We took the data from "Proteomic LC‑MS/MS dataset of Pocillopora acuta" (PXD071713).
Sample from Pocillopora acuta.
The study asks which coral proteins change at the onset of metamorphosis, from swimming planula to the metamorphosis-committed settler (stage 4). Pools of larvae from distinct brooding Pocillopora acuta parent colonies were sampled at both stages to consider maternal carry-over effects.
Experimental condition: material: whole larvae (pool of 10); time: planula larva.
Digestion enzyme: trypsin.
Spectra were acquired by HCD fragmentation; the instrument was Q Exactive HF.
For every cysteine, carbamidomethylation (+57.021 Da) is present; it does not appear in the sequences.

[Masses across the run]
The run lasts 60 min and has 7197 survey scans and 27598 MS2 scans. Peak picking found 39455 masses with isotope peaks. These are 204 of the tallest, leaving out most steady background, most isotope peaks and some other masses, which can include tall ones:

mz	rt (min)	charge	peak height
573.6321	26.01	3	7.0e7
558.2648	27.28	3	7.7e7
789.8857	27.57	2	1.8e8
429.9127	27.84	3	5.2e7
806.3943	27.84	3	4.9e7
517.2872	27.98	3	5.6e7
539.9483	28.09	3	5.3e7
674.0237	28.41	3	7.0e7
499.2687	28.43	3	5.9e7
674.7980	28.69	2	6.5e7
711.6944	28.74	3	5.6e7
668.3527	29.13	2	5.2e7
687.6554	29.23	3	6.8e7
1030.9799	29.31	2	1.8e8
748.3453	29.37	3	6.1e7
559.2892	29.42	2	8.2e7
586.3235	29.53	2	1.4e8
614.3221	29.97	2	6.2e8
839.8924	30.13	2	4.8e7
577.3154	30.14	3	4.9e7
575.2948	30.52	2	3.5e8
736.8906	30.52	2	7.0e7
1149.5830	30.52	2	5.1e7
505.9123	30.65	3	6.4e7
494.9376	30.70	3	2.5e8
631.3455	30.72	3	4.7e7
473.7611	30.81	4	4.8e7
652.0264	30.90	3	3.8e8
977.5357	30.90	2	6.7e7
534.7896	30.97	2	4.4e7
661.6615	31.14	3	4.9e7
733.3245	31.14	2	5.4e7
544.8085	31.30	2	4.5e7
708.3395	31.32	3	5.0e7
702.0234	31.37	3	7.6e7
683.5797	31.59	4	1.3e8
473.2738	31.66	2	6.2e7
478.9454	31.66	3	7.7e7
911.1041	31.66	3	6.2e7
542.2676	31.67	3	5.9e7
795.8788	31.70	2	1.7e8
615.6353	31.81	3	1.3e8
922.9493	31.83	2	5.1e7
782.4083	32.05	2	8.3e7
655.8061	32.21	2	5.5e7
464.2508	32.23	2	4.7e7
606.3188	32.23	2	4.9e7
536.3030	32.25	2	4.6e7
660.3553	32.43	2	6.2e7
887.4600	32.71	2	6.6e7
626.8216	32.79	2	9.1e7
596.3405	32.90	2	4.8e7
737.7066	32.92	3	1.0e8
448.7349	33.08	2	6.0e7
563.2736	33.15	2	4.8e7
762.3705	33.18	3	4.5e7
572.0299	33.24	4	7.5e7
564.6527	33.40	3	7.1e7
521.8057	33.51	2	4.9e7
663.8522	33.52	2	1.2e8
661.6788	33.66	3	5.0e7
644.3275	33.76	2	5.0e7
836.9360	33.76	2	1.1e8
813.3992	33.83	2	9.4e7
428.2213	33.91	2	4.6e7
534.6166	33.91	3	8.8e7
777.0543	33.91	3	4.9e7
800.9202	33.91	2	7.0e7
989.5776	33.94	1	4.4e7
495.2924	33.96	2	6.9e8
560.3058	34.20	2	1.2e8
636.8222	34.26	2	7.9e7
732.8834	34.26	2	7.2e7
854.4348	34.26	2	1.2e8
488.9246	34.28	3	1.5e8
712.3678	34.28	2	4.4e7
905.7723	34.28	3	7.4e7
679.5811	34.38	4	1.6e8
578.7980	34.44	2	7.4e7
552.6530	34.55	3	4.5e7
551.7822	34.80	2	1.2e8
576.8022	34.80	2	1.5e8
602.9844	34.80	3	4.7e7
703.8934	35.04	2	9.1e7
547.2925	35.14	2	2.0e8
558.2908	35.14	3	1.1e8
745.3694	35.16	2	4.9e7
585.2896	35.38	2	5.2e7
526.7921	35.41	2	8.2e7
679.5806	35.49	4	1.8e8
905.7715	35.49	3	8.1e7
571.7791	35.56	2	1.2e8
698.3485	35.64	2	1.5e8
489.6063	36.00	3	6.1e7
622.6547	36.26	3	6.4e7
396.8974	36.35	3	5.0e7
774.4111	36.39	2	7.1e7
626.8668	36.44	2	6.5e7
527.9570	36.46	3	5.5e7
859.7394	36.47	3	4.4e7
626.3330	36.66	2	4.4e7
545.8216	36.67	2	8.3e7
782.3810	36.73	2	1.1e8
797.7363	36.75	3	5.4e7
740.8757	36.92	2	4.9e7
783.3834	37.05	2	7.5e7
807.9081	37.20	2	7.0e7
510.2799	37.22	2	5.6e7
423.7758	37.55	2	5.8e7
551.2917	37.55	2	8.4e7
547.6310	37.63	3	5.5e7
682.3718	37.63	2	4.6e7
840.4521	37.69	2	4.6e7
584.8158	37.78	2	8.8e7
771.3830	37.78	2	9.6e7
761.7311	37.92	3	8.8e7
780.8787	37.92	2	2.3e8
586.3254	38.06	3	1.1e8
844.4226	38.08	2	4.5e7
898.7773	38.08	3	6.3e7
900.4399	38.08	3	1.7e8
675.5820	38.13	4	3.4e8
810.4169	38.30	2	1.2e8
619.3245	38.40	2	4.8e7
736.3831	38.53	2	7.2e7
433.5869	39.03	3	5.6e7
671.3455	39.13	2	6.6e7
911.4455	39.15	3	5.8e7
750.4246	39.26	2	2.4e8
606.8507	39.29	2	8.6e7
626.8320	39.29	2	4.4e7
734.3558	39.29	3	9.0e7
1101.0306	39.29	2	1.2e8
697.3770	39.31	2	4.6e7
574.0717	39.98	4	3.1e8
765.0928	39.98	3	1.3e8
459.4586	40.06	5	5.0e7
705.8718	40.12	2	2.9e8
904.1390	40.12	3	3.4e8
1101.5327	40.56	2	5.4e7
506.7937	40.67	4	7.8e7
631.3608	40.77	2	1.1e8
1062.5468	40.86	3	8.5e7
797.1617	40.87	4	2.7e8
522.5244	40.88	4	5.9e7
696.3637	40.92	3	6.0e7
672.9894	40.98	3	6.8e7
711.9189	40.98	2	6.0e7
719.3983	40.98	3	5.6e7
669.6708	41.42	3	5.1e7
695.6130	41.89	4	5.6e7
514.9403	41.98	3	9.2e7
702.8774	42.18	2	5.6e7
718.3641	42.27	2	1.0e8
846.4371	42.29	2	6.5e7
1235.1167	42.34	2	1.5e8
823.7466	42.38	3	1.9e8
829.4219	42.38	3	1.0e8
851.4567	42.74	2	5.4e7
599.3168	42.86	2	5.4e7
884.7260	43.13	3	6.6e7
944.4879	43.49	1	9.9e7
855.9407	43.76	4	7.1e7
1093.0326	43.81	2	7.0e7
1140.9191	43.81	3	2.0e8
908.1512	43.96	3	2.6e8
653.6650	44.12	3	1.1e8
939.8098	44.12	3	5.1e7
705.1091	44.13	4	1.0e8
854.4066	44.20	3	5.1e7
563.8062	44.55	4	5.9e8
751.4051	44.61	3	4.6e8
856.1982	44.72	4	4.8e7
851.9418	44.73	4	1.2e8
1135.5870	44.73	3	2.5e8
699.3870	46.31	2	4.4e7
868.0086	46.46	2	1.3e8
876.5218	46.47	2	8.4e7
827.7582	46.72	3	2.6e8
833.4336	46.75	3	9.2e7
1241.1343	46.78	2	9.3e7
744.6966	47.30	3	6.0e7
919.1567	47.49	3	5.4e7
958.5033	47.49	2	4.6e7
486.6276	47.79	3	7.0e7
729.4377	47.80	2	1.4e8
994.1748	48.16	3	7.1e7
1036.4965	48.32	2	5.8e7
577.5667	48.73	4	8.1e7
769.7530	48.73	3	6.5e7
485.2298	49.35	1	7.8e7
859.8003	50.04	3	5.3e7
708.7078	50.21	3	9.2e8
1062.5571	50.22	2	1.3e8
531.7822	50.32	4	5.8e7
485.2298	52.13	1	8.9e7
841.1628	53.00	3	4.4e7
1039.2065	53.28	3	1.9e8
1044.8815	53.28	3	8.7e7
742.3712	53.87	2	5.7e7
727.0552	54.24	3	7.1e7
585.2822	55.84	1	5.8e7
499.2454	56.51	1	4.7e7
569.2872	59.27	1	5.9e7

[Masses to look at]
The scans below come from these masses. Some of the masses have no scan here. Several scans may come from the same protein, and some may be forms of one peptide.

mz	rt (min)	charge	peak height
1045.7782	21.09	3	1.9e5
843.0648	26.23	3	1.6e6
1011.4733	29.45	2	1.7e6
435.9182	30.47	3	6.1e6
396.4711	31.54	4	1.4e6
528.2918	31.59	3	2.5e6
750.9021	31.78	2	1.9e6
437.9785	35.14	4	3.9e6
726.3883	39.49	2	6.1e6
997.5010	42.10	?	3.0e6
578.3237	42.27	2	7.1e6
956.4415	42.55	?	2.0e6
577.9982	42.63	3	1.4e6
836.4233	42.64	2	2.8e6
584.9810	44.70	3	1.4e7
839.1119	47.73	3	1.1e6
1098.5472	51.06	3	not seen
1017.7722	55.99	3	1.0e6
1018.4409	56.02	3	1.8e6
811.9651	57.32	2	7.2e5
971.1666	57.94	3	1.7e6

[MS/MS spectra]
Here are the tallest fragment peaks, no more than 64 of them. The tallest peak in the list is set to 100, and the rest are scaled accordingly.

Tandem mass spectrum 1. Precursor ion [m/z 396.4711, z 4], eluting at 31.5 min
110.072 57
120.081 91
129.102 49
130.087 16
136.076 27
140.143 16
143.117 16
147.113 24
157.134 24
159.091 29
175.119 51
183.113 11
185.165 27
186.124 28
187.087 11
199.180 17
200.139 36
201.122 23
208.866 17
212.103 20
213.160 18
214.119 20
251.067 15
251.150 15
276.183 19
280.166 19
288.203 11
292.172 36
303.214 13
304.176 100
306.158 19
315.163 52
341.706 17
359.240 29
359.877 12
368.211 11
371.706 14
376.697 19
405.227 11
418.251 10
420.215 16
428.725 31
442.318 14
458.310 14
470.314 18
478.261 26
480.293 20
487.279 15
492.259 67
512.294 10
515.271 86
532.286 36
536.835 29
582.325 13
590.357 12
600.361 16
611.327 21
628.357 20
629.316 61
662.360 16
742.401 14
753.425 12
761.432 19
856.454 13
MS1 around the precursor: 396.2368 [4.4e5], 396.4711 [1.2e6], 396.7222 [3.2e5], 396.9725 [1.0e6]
Possible sequences: {"RFPNLVNLHSVMR": 0.99}
Interpreted peaks:
* 110.072 = imm(H)
* 120.081 = imm(F)
* 175.119 = y1
* 185.165 = LV-CO internal
* 186.124 = VN-CO internal
* 212.103 = PN internal
* 213.160 = LV internal
* 214.119 = VN internal
* 251.150 = LH internal
* 276.183 = a2
* 304.176 = b2
* 306.158 = y2
* 315.163 = y5 2+
* 371.706 = y6 2+
* 405.227 = y3
* 420.215 = y7-NH3 2+
* 428.725 = y7 2+
* 478.261 = y8 2+
* 487.279 = a4
* 492.259 = y4
* 515.271 = b4
* 600.361 = a5
* 611.327 = b5-NH3
* 628.357 = b5
* 629.316 = y5
* 742.401 = y6
* 856.454 = y7

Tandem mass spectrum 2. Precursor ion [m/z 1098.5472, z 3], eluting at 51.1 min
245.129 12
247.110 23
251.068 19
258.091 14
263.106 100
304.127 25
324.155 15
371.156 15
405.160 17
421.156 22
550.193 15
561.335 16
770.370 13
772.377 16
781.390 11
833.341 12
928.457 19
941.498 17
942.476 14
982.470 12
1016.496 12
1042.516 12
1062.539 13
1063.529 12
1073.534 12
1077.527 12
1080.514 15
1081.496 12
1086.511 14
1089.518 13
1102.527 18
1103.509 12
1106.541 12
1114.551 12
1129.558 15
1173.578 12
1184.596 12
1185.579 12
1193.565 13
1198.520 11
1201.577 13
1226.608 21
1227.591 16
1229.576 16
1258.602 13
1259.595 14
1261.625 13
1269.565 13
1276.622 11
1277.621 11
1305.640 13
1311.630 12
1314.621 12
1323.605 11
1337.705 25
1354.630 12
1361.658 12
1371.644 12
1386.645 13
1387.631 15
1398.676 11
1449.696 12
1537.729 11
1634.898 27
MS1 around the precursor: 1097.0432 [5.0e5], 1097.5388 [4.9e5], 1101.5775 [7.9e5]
Possible sequences: no reliable match

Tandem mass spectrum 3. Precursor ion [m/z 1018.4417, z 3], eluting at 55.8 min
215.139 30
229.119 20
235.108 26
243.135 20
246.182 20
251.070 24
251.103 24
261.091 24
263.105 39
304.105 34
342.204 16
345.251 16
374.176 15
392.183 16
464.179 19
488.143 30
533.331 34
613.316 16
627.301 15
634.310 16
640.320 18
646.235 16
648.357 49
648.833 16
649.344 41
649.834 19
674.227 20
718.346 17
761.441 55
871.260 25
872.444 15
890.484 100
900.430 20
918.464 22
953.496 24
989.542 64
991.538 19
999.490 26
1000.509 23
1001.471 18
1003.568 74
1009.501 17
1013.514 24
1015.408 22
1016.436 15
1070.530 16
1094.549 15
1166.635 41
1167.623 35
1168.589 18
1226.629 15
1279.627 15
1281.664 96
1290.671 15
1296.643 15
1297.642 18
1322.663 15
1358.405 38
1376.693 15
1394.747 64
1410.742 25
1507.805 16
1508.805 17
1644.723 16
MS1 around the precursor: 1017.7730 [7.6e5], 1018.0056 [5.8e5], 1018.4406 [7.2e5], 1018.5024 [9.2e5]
Possible sequences: {"DFNSCCSPDCDWLLDYLEIDSTVVK with an M+2 precursor": 0.99}
Interpreted peaks:
* 215.139 = y4-NH3 2+
* 229.119 = LD internal
* 235.108 = a2
* 243.135 = LE internal
* 246.182 = y2
* 263.105 = b2
* 342.204 = LLD internal
* 345.251 = y3
* 392.183 = LDY internal
* 464.179 = b4
* 488.143 = PDCD internal
* 533.331 = y5
* 648.357 = y6
* 674.227 = PDCDW internal
* 761.441 = y7
* 890.484 = y8
* 1003.568 = y9
* 1166.635 = y10
* 1281.664 = y11
* 1358.405 = b11
* 1394.747 = y12

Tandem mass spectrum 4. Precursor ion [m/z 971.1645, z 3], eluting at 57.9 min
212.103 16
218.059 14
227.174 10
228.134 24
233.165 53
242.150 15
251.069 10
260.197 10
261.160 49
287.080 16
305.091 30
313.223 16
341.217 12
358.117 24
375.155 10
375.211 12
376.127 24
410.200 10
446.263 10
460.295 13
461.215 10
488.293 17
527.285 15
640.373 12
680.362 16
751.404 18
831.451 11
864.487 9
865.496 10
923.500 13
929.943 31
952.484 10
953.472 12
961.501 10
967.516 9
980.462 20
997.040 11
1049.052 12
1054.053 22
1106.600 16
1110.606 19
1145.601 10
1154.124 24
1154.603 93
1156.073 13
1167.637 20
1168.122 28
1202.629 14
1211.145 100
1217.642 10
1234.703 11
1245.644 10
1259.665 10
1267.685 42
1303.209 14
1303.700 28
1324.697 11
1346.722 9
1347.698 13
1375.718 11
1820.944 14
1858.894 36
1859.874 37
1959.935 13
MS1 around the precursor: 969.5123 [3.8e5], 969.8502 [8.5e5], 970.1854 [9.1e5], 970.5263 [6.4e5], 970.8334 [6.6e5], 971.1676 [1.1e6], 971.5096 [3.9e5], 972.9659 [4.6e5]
Possible sequences: {"AGLADVIIVVTPEEEEEFFFELTGKK with an M+1 precursor": 0.60, "another sequence or form": 0.40}
Interpreted peaks:
* 242.150 = b3
* 410.200 = b5-H2O
* 527.285 = b6
* 640.373 = b7
* 929.943 = y15 2+
* 980.462 = y16 2+
* 1245.644 = y10
* 1858.894 = y15
* 1959.935 = y16

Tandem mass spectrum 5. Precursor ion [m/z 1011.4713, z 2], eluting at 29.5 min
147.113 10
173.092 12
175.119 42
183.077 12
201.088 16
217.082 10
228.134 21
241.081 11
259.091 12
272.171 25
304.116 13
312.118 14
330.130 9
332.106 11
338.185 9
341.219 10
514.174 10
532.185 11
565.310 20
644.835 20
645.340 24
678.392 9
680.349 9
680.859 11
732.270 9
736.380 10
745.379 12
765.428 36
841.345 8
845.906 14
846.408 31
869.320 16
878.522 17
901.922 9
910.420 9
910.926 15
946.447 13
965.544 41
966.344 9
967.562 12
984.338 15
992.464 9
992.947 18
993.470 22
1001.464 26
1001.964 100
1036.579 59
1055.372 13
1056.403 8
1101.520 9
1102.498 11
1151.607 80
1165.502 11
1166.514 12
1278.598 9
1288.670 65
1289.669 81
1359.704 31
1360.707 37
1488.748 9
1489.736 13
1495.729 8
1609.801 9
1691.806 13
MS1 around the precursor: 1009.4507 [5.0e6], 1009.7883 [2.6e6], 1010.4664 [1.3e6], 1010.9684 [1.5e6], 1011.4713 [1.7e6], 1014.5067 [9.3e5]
Possible sequences: {"EAESDEAHDASLSLNLYR with an M+2 precursor": 0.99}
Interpreted peaks:
* 173.092 = a2
* 175.119 = y1
* 183.077 = b2-H2O
* 201.088 = b2
* 217.082 = ES internal
* 228.134 = LN internal
* 312.118 = b3-H2O
* 330.130 = b3
* 338.185 = y2
* 341.219 = LNL internal
* 514.174 = b5-H2O
* 532.185 = b5
* 565.310 = y4
* 644.835 = y11 2+
* 645.340 = y11 2+ isotope
* 678.392 = y5
* 680.349 = y12 2+
* 732.270 = b7
* 765.428 = y6
* 845.906 = y15 2+
* 846.408 = y15 2+ isotope
* 869.320 = b8
* 878.522 = y7
* 901.922 = y16-NH3 2+
* 910.420 = y16 2+
* 910.926 = y16 2+ isotope
* 965.544 = y8
* 966.344 = b9-H2O
* 1001.464 = precursor-H2O 2+
* 1001.964 = precursor-NH3 2+
* 1036.579 = y9
* 1151.607 = y10
* 1288.670 = y11
* 1289.669 = y11 isotope
* 1359.704 = y12
* 1360.707 = y12 isotope
* 1488.748 = y13

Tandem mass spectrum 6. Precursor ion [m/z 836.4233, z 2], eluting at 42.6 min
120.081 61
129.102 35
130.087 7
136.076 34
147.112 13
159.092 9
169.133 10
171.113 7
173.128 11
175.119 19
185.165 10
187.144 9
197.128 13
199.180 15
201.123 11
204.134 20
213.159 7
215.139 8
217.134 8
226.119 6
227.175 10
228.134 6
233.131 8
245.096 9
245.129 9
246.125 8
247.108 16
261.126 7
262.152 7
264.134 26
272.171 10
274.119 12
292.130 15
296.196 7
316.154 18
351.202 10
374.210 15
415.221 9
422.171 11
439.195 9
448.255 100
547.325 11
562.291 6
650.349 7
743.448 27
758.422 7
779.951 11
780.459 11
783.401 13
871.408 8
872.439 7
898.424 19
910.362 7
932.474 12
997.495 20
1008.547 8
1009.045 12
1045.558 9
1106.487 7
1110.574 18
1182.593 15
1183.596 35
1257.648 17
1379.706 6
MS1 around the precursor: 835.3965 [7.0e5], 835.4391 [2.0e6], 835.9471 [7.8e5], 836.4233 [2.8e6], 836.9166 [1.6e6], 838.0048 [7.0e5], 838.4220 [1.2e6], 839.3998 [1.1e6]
Possible sequences: {"QYFSSWEPVVPFGK with an M+1 precursor": 0.90}
Interpreted peaks:
* 120.081 = imm(F)
* 129.102 = y1-H2O
* 130.087 = y1-NH3
* 136.076 = imm(Y)
* 147.112 = y1
* 159.092 = imm(W)
* 169.133 = PV-CO internal
* 197.128 = PV internal
* 204.134 = y2
* 217.134 = PF-CO internal
* 245.129 = PF internal
* 264.134 = a2
* 274.119 = b2-H2O
* 292.130 = b2
* 296.196 = PVV internal
* 351.202 = y3
* 422.171 = b3-NH3
* 439.195 = b3
* 448.255 = y4
* 547.325 = y5
* 743.448 = y7
* 910.362 = b7-H2O
* 1106.487 = b9-H2O
* 1379.706 = y12

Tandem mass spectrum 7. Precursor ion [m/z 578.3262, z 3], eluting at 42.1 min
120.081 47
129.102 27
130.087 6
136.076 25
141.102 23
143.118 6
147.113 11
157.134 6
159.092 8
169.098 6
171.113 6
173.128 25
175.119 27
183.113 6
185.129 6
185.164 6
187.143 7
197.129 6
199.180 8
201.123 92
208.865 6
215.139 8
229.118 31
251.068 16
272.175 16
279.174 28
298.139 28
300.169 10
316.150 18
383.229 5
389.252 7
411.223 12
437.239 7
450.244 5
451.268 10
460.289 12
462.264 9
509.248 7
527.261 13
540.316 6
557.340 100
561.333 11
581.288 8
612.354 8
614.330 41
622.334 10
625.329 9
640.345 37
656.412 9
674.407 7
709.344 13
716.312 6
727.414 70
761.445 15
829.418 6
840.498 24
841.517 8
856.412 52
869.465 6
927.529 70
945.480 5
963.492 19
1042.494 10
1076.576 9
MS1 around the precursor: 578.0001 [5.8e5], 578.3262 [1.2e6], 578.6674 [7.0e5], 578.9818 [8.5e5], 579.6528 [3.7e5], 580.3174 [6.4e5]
Possible sequences: {"EFLHLPPEIVPATLR with an M+1 precursor": 0.90}
Interpreted peaks:
* 120.081 = imm(F)
* 175.119 = y1
* 279.174 = y5 2+
* 383.229 = PATL internal
* 389.252 = y3
* 437.239 = LPPE internal
* 460.289 = y4
* 509.248 = b4-H2O
* 527.261 = b4
* 540.316 = y5-NH3
* 557.340 = y5
* 612.354 = a5
* 622.334 = b5-H2O
* 640.345 = b5
* 656.412 = y6
* 945.480 = b8-H2O
* 963.492 = b8
* 1076.576 = b9

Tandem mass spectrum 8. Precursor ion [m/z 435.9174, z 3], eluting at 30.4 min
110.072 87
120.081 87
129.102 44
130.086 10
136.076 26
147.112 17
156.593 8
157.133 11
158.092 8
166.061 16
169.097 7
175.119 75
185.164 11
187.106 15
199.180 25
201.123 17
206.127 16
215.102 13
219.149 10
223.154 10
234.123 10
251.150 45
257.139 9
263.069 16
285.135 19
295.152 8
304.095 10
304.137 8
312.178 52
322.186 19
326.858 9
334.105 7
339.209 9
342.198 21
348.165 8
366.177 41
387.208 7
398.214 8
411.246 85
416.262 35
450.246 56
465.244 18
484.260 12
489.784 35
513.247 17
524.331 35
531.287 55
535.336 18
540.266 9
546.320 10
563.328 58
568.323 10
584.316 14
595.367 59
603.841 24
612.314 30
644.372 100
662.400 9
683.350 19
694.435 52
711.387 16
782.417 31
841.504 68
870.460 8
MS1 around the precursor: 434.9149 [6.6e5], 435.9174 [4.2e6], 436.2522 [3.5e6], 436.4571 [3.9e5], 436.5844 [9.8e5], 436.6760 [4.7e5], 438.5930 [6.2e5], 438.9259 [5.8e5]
Possible sequences: {"VDLHFVAIVHR": 0.99}
Interpreted peaks:
* 110.072 = imm(H)
* 120.081 = imm(F)
* 156.593 = y2 2+
* 158.092 = y1-NH3
* 175.119 = y1
* 187.106 = a2
* 206.127 = y3 2+
* 215.102 = b2
* 223.154 = LH-CO internal
* 251.150 = LH internal
* 257.139 = HF-CO internal
* 285.135 = HF internal
* 295.152 = y2-NH3
* 312.178 = y2
* 326.858 = y8 3+
* 339.209 = y6-NH3 2+
* 366.177 = DLH internal
* 411.246 = y3
* 465.244 = b4
* 489.784 = y8 2+
* 513.247 = DLHF internal
* 524.331 = y4
* 584.316 = a5
* 595.367 = y5
* 603.841 = y10 2+
* 612.314 = b5
* 694.435 = y6
* 711.387 = b6
* 782.417 = b7
* 841.504 = y7

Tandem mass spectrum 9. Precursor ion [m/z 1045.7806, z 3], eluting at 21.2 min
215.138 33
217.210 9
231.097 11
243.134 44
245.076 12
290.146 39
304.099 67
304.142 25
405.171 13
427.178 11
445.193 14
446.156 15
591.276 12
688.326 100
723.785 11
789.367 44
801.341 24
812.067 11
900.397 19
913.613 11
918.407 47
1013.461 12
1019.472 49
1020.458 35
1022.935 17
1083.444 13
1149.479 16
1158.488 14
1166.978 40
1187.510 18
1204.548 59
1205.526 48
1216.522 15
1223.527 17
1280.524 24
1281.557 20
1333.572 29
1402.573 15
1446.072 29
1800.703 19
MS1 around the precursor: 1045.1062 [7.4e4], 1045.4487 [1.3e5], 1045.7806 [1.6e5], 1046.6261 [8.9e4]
Possible sequences: {"LESDENICEAHAACAQ[Deamidated]EGQTETPSVDDR with an M+2 precursor": 0.85, "another sequence or form": 0.15}
Interpreted peaks:
* 215.138 = a2
* 231.097 = TE internal
* 243.134 = b2
* 245.076 = DE internal
* 290.146 = y2
* 405.171 = y3
* 427.178 = b4-H2O
* 445.193 = b4
* 591.276 = y5
* 688.326 = y6
* 789.367 = y7
* 900.397 = y8-H2O
* 918.407 = y8
* 1019.472 = y9
* 1166.978 = y21 2+
* 1187.510 = y11-NH3
* 1204.548 = y11
* 1223.527 = y22 2+
* 1280.524 = y23 2+
* 1333.572 = y12
* 1402.573 = y25 2+
* 1446.072 = y26 2+
* 1800.703 = b16

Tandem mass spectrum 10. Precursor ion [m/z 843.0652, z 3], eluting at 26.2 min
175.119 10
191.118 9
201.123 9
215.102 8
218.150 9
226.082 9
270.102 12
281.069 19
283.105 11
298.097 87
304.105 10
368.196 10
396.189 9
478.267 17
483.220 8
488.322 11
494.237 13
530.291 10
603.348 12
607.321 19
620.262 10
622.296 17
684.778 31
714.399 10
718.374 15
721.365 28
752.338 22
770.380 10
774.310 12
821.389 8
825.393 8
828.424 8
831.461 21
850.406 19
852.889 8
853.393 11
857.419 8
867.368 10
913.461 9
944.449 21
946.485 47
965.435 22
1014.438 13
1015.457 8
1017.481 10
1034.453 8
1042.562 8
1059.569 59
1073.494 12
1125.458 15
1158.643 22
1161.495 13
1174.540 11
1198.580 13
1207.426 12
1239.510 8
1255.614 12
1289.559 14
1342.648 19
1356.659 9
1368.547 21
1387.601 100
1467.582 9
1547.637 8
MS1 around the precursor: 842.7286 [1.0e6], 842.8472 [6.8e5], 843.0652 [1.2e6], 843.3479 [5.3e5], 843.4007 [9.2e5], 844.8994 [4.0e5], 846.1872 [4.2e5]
Possible sequences: {"LGDHAGAVEDCNEVLDLDDKNVK with an M+1 precursor": 0.99}
Interpreted peaks:
* 483.220 = b10 2+
* 488.322 = y4
* 494.237 = b5
* 530.291 = y9 2+
* 603.348 = y5
* 620.262 = b12 2+
* 622.296 = b7
* 684.778 = b13 2+
* 718.374 = y6
* 721.365 = b8
* 831.461 = y7
* 850.406 = b9
* 946.485 = y8
* 965.435 = b10
* 1059.569 = y9
* 1125.458 = b11
* 1158.643 = y10
* 1239.510 = b12
* 1368.547 = b13

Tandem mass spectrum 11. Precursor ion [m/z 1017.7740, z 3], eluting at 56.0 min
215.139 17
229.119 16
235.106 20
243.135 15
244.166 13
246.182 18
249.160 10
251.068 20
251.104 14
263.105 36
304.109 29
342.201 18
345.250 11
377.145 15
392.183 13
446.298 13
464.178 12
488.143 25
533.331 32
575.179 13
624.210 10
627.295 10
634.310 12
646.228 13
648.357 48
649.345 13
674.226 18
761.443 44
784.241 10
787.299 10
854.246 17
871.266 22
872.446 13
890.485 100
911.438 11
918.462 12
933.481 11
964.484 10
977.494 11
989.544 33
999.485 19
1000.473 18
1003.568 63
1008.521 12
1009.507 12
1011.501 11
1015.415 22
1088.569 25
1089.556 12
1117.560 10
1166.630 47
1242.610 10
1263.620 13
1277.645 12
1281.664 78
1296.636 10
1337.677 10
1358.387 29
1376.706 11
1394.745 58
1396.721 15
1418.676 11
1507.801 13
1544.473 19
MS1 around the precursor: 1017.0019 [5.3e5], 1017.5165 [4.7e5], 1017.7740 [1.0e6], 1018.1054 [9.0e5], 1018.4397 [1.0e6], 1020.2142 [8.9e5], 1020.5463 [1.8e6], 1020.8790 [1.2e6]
Possible sequences: {"DFNSCCSPDCDWLLDYLEIDSTVVK": 0.99}
Interpreted peaks:
* 215.139 = y4-NH3 2+
* 229.119 = LD internal
* 235.106 = a2
* 243.135 = LE internal
* 246.182 = y2
* 263.105 = b2
* 342.201 = LLD internal
* 345.250 = y3
* 377.145 = b3
* 392.183 = LDY internal
* 446.298 = y4
* 464.178 = b4
* 488.143 = PDCD internal
* 533.331 = y5
* 624.210 = b5
* 648.357 = y6
* 674.226 = PDCDW internal
* 761.443 = y7
* 784.241 = b6
* 854.246 = b7-NH3
* 871.266 = b7
* 890.485 = y8
* 1003.568 = y9
* 1166.630 = y10
* 1281.664 = y11
* 1394.745 = y12

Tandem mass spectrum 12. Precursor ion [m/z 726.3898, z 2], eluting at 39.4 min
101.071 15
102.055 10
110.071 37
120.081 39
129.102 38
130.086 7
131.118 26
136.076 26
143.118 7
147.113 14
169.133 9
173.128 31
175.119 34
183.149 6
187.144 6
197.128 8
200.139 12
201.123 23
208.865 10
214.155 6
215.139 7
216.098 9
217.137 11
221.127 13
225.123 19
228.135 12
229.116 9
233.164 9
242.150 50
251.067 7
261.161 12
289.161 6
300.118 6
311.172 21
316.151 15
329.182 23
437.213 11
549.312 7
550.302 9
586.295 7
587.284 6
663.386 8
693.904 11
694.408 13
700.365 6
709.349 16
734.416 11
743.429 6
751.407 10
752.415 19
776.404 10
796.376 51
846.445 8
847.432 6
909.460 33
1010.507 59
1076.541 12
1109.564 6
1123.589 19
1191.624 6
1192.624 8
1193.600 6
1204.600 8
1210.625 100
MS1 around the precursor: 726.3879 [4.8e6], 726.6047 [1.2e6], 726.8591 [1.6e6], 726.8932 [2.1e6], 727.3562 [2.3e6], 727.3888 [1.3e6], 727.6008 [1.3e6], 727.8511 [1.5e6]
Possible sequences: {"IQSLTISCFLNR": 0.99}
Interpreted peaks:
* 101.071 = imm(Q)
* 120.081 = imm(F)
* 173.128 = SL-CO internal
* 175.119 = y1
* 187.144 = LT-CO internal
* 197.128 = LT-H2O internal
* 200.139 = LN-CO internal
* 201.123 = SL internal
* 214.155 = a2
* 215.139 = LT internal
* 216.098 = QS internal
* 225.123 = b2-NH3
* 228.135 = LN internal
* 233.164 = FL-CO internal
* 242.150 = b2
* 261.161 = FL internal
* 289.161 = y2
* 311.172 = b3-H2O
* 329.182 = b3
* 549.312 = y4
* 709.349 = y5
* 743.429 = b7
* 796.376 = y6
* 909.460 = y7
* 1010.507 = y8
* 1123.589 = y9
* 1193.600 = y10-NH3
* 1210.625 = y10

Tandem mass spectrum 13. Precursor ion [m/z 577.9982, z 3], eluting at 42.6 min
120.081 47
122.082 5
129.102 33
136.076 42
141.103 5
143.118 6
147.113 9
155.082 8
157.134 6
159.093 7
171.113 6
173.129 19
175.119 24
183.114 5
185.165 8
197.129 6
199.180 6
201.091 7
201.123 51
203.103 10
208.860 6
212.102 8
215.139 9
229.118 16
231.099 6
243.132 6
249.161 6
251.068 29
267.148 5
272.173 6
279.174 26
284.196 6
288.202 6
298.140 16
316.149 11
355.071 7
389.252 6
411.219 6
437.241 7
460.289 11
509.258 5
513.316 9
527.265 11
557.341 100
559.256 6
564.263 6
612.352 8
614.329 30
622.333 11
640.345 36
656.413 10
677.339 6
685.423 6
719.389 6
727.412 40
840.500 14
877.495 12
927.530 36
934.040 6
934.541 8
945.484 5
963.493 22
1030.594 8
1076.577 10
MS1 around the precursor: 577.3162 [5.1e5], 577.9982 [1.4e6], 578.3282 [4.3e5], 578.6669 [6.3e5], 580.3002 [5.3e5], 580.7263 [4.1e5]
Possible sequences: {"EFLHLPPEIVPATLR": 0.99}
Interpreted peaks:
* 120.081 = imm(F)
* 175.119 = y1
* 279.174 = y5 2+
* 288.202 = y2
* 389.252 = y3
* 437.241 = LPPE internal
* 460.289 = y4
* 527.265 = b4
* 557.341 = y5
* 612.352 = a5
* 622.333 = b5-H2O
* 640.345 = b5
* 656.413 = y6
* 719.389 = b6-H2O
* 945.484 = b8-H2O
* 963.493 = b8
* 1076.577 = b9
Further peaks fit a co-eluting peptide: DLSIIYLYR/2 at m/z 578.32, with b2 229.118, b3 316.149, y4 614.329, y5 727.412, y6 840.500, y7 927.530

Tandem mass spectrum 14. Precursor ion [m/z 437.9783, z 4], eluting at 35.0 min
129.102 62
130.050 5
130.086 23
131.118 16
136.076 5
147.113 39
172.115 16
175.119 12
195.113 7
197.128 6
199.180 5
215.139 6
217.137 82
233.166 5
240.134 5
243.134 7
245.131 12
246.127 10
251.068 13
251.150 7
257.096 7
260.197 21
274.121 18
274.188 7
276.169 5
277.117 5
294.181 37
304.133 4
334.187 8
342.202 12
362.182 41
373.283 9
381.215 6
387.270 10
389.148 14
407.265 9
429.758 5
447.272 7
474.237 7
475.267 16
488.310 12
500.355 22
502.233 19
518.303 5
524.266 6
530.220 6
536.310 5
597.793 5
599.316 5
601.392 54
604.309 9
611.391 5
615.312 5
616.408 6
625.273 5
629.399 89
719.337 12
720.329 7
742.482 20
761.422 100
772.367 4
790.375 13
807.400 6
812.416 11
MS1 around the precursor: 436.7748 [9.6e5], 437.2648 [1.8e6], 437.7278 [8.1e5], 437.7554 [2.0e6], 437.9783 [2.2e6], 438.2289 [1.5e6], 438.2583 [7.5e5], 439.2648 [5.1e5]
Possible sequences: {"ELHLEDAKFEEIFK with an M+1 precursor": 0.90}
Interpreted peaks:
* 129.102 = y1-H2O
* 130.086 = y1-NH3
* 147.113 = y1
* 215.139 = a2
* 243.134 = b2
* 276.169 = y2-H2O
* 294.181 = y2
* 362.182 = b3-H2O
* 407.265 = y3
* 475.267 = b4-H2O
* 536.310 = y4
* 597.793 = b10-H2O 2+
* 604.309 = b5-H2O
* 719.337 = b6-H2O
* 790.375 = b7-H2O
* 812.416 = y6

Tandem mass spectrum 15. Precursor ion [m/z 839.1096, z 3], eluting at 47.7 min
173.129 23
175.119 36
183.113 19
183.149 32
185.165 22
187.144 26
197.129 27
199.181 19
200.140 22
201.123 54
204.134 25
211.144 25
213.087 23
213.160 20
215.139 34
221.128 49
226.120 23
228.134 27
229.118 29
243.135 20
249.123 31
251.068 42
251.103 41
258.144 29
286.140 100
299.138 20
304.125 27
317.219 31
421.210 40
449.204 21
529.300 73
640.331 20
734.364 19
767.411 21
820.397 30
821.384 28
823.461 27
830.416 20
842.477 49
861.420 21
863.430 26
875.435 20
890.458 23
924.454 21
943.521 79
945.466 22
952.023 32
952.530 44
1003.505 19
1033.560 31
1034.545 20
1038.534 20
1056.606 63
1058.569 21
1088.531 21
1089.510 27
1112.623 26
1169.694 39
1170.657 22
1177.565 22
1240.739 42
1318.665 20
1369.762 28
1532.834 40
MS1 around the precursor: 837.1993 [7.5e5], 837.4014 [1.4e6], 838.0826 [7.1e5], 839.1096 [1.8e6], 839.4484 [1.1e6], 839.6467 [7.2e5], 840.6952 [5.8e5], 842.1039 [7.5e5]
Possible sequences: {"GLDYYTGVIYEAILTGKQPDLGK with an M+1 precursor": 0.99}
Interpreted peaks:
* 204.134 = y2
* 258.144 = a3
* 286.140 = b3
* 317.219 = y3
* 421.210 = a4
* 449.204 = b4
* 529.300 = y5
* 640.331 = y6-NH3
* 823.461 = y15 2+
* 842.477 = y8
* 943.521 = y9
* 952.023 = y18 2+
* 952.530 = y18 2+ isotope
* 1033.560 = y19 2+
* 1056.606 = y10
* 1169.694 = y11
* 1240.739 = y12
* 1369.762 = y13
* 1532.834 = y14

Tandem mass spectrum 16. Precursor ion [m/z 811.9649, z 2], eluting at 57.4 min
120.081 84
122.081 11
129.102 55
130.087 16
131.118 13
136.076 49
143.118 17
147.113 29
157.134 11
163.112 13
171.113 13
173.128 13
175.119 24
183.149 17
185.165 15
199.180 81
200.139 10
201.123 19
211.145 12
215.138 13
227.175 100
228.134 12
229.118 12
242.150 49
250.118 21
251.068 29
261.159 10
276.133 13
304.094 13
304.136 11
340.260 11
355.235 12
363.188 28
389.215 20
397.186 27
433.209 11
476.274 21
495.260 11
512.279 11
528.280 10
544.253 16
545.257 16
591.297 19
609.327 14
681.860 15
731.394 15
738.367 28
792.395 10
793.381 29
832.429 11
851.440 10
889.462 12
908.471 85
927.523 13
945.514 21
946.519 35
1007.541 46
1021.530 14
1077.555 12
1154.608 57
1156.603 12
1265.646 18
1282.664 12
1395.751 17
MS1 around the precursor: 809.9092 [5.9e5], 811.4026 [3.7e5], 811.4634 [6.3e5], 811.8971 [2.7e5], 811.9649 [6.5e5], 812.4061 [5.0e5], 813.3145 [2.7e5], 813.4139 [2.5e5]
Possible sequences: {"LLLQFVGLFDITDK with an M+1 precursor": 0.99}
Interpreted peaks:
* 120.081 = imm(F)
* 129.102 = y1-H2O
* 130.087 = y1-NH3
* 143.118 = GL-CO internal
* 147.113 = y1
* 171.113 = GL internal
* 199.180 = a2
* 201.123 = DI-CO internal
* 215.138 = IT internal
* 227.175 = b2
* 229.118 = DI internal
* 242.150 = LQ internal
* 261.159 = LF internal
* 276.133 = QF internal
* 340.260 = b3
* 355.235 = LLQ internal
* 363.188 = y3
* 389.215 = LQF internal
* 433.209 = GLFD internal
* 476.274 = y4
* 591.297 = y5
* 738.367 = y6
* 908.471 = y8
* 1007.541 = y9
* 1154.608 = y10
* 1265.646 = y11-NH3
* 1282.664 = y11
* 1395.751 = y12

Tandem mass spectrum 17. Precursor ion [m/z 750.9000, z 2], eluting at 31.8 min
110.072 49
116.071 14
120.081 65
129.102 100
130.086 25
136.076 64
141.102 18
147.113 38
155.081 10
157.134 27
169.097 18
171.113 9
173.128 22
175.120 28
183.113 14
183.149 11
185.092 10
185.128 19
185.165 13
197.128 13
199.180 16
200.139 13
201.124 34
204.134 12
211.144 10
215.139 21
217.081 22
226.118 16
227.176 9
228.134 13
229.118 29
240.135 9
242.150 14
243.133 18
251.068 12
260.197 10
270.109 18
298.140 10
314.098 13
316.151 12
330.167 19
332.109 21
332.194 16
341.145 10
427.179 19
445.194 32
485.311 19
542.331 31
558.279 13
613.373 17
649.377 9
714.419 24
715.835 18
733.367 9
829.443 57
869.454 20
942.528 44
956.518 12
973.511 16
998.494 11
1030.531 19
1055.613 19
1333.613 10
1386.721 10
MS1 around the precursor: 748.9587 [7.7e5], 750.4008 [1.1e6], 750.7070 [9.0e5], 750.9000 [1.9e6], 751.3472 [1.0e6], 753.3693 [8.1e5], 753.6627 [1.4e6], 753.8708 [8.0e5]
Possible sequences: {"IDSELLDTAGPQLK with an M+1 precursor": 0.99}
Interpreted peaks:
* 129.102 = y1-H2O
* 130.086 = y1-NH3
* 147.113 = y1
* 201.124 = a2
* 226.118 = AGP internal
* 229.118 = b2
* 260.197 = y2
* 298.140 = b3-H2O
* 314.098 = DSE-H2O internal
* 316.151 = b3
* 330.167 = SEL internal
* 332.109 = DSE internal
* 427.179 = b4-H2O
* 445.194 = b4
* 485.311 = y4
* 542.331 = y5
* 558.279 = b5
* 613.373 = y6
* 714.419 = y7
* 829.443 = y8
* 942.528 = y9
* 1055.613 = y10
* 1386.721 = y13

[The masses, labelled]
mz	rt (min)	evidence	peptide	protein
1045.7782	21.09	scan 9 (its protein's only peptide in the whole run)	LESDENICEAHAACAQ[Deamidated]EGQTETPSVDDR with an M+2 precursor	Ubiquitin carboxyl-terminal hydrolase (A0A3M6TFU9) (rests on one peptide)
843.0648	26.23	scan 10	LGDHAGAVEDCNEVLDLDDKNVK with an M+1 precursor	Exosome complex component RRP45 (A0AAU9WU01)
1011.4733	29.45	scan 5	EAESDEAHDASLSLNLYR with an M+2 precursor	HP domain-containing protein (A0A3M6TC39)
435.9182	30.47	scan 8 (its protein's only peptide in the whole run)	VDLHFVAIVHR	Ubiquitin carboxyl-terminal hydrolase (A0A3M6TFU9) (rests on one peptide)
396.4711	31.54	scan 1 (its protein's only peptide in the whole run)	RFPNLVNLHSVMR	Uncharacterized protein (A0A3M6U152) (rests on one peptide)
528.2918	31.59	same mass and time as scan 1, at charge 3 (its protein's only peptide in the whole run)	RFPNLVNLHSVMR	Uncharacterized protein (A0A3M6U152) (rests on one peptide)
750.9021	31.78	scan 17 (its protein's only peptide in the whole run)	IDSELLDTAGPQLK with an M+1 precursor	Glyoxylate reductase/hydroxypyruvate reductase (A0A3M6UFC4) (rests on one peptide)
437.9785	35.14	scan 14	ELHLEDAKFEEIFK with an M+1 precursor	HP domain-containing protein (A0A3M6TC39)
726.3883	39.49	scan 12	IQSLTISCFLNR	Exosome complex component RRP45 (A0AAU9WU01)
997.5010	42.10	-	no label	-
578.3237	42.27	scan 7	EFLHLPPEIVPATLR with an M+1 precursor	Plectin/eS10 N-terminal domain-containing protein (A0A3M6V3C8)
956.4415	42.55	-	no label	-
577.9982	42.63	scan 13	EFLHLPPEIVPATLR	Plectin/eS10 N-terminal domain-containing protein (A0A3M6V3C8)
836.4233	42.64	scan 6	QYFSSWEPVVPFGK with an M+1 precursor	HP domain-containing protein (A0A3M6TC39)
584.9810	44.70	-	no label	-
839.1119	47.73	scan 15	GLDYYTGVIYEAILTGKQPDLGK with an M+1 precursor	histidine--tRNA ligase (A0A3M6UPG9)
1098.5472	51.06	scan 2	no label	-
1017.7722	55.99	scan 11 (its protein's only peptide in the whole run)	DFNSCCSPDCDWLLDYLEIDSTVVK	Uncharacterized protein (A0A3M6V171) (rests on one peptide)
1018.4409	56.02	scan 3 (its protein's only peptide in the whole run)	DFNSCCSPDCDWLLDYLEIDSTVVK with an M+2 precursor	Uncharacterized protein (A0A3M6V171) (rests on one peptide)
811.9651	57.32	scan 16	LLLQFVGLFDITDK with an M+1 precursor	histidine--tRNA ligase (A0A3M6UPG9)
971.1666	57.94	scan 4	AGLADVIIVVTPEEEEEFFFELTGKK with an M+1 precursor (uncertain)	HP domain-containing protein (A0A3M6TC39), if the peptide is right

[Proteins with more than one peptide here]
- Scans 5, 6 and 14: 3 peptides of HP domain-containing protein (pdam_00016419, A0A3M6TC39, Pocillopora damicornis). These scans cover residues 233-250, 337-350 and 782-795 of its 819 residues. Scan 4 may belong here too.
- Scans 8 and 9: 2 peptides of Ubiquitin carboxyl-terminal hydrolase (pdam_00008687, A0A3M6TFU9, Pocillopora damicornis). These scans cover residues 131-169 of its 224 residues.
- Scans 10 and 12: 2 peptides of Exosome complex component RRP45 (PMEA_00012340, A0AAU9WU01, Pocillopora meandrina). These scans cover residues 276-287 and 294-316 of its 858 residues.
- Scans 15 and 16: 2 peptides of histidine--tRNA ligase (pdam_00001650, A0A3M6UPG9, Pocillopora damicornis). These scans cover residues 331-344 and 354-376 of its 651 residues.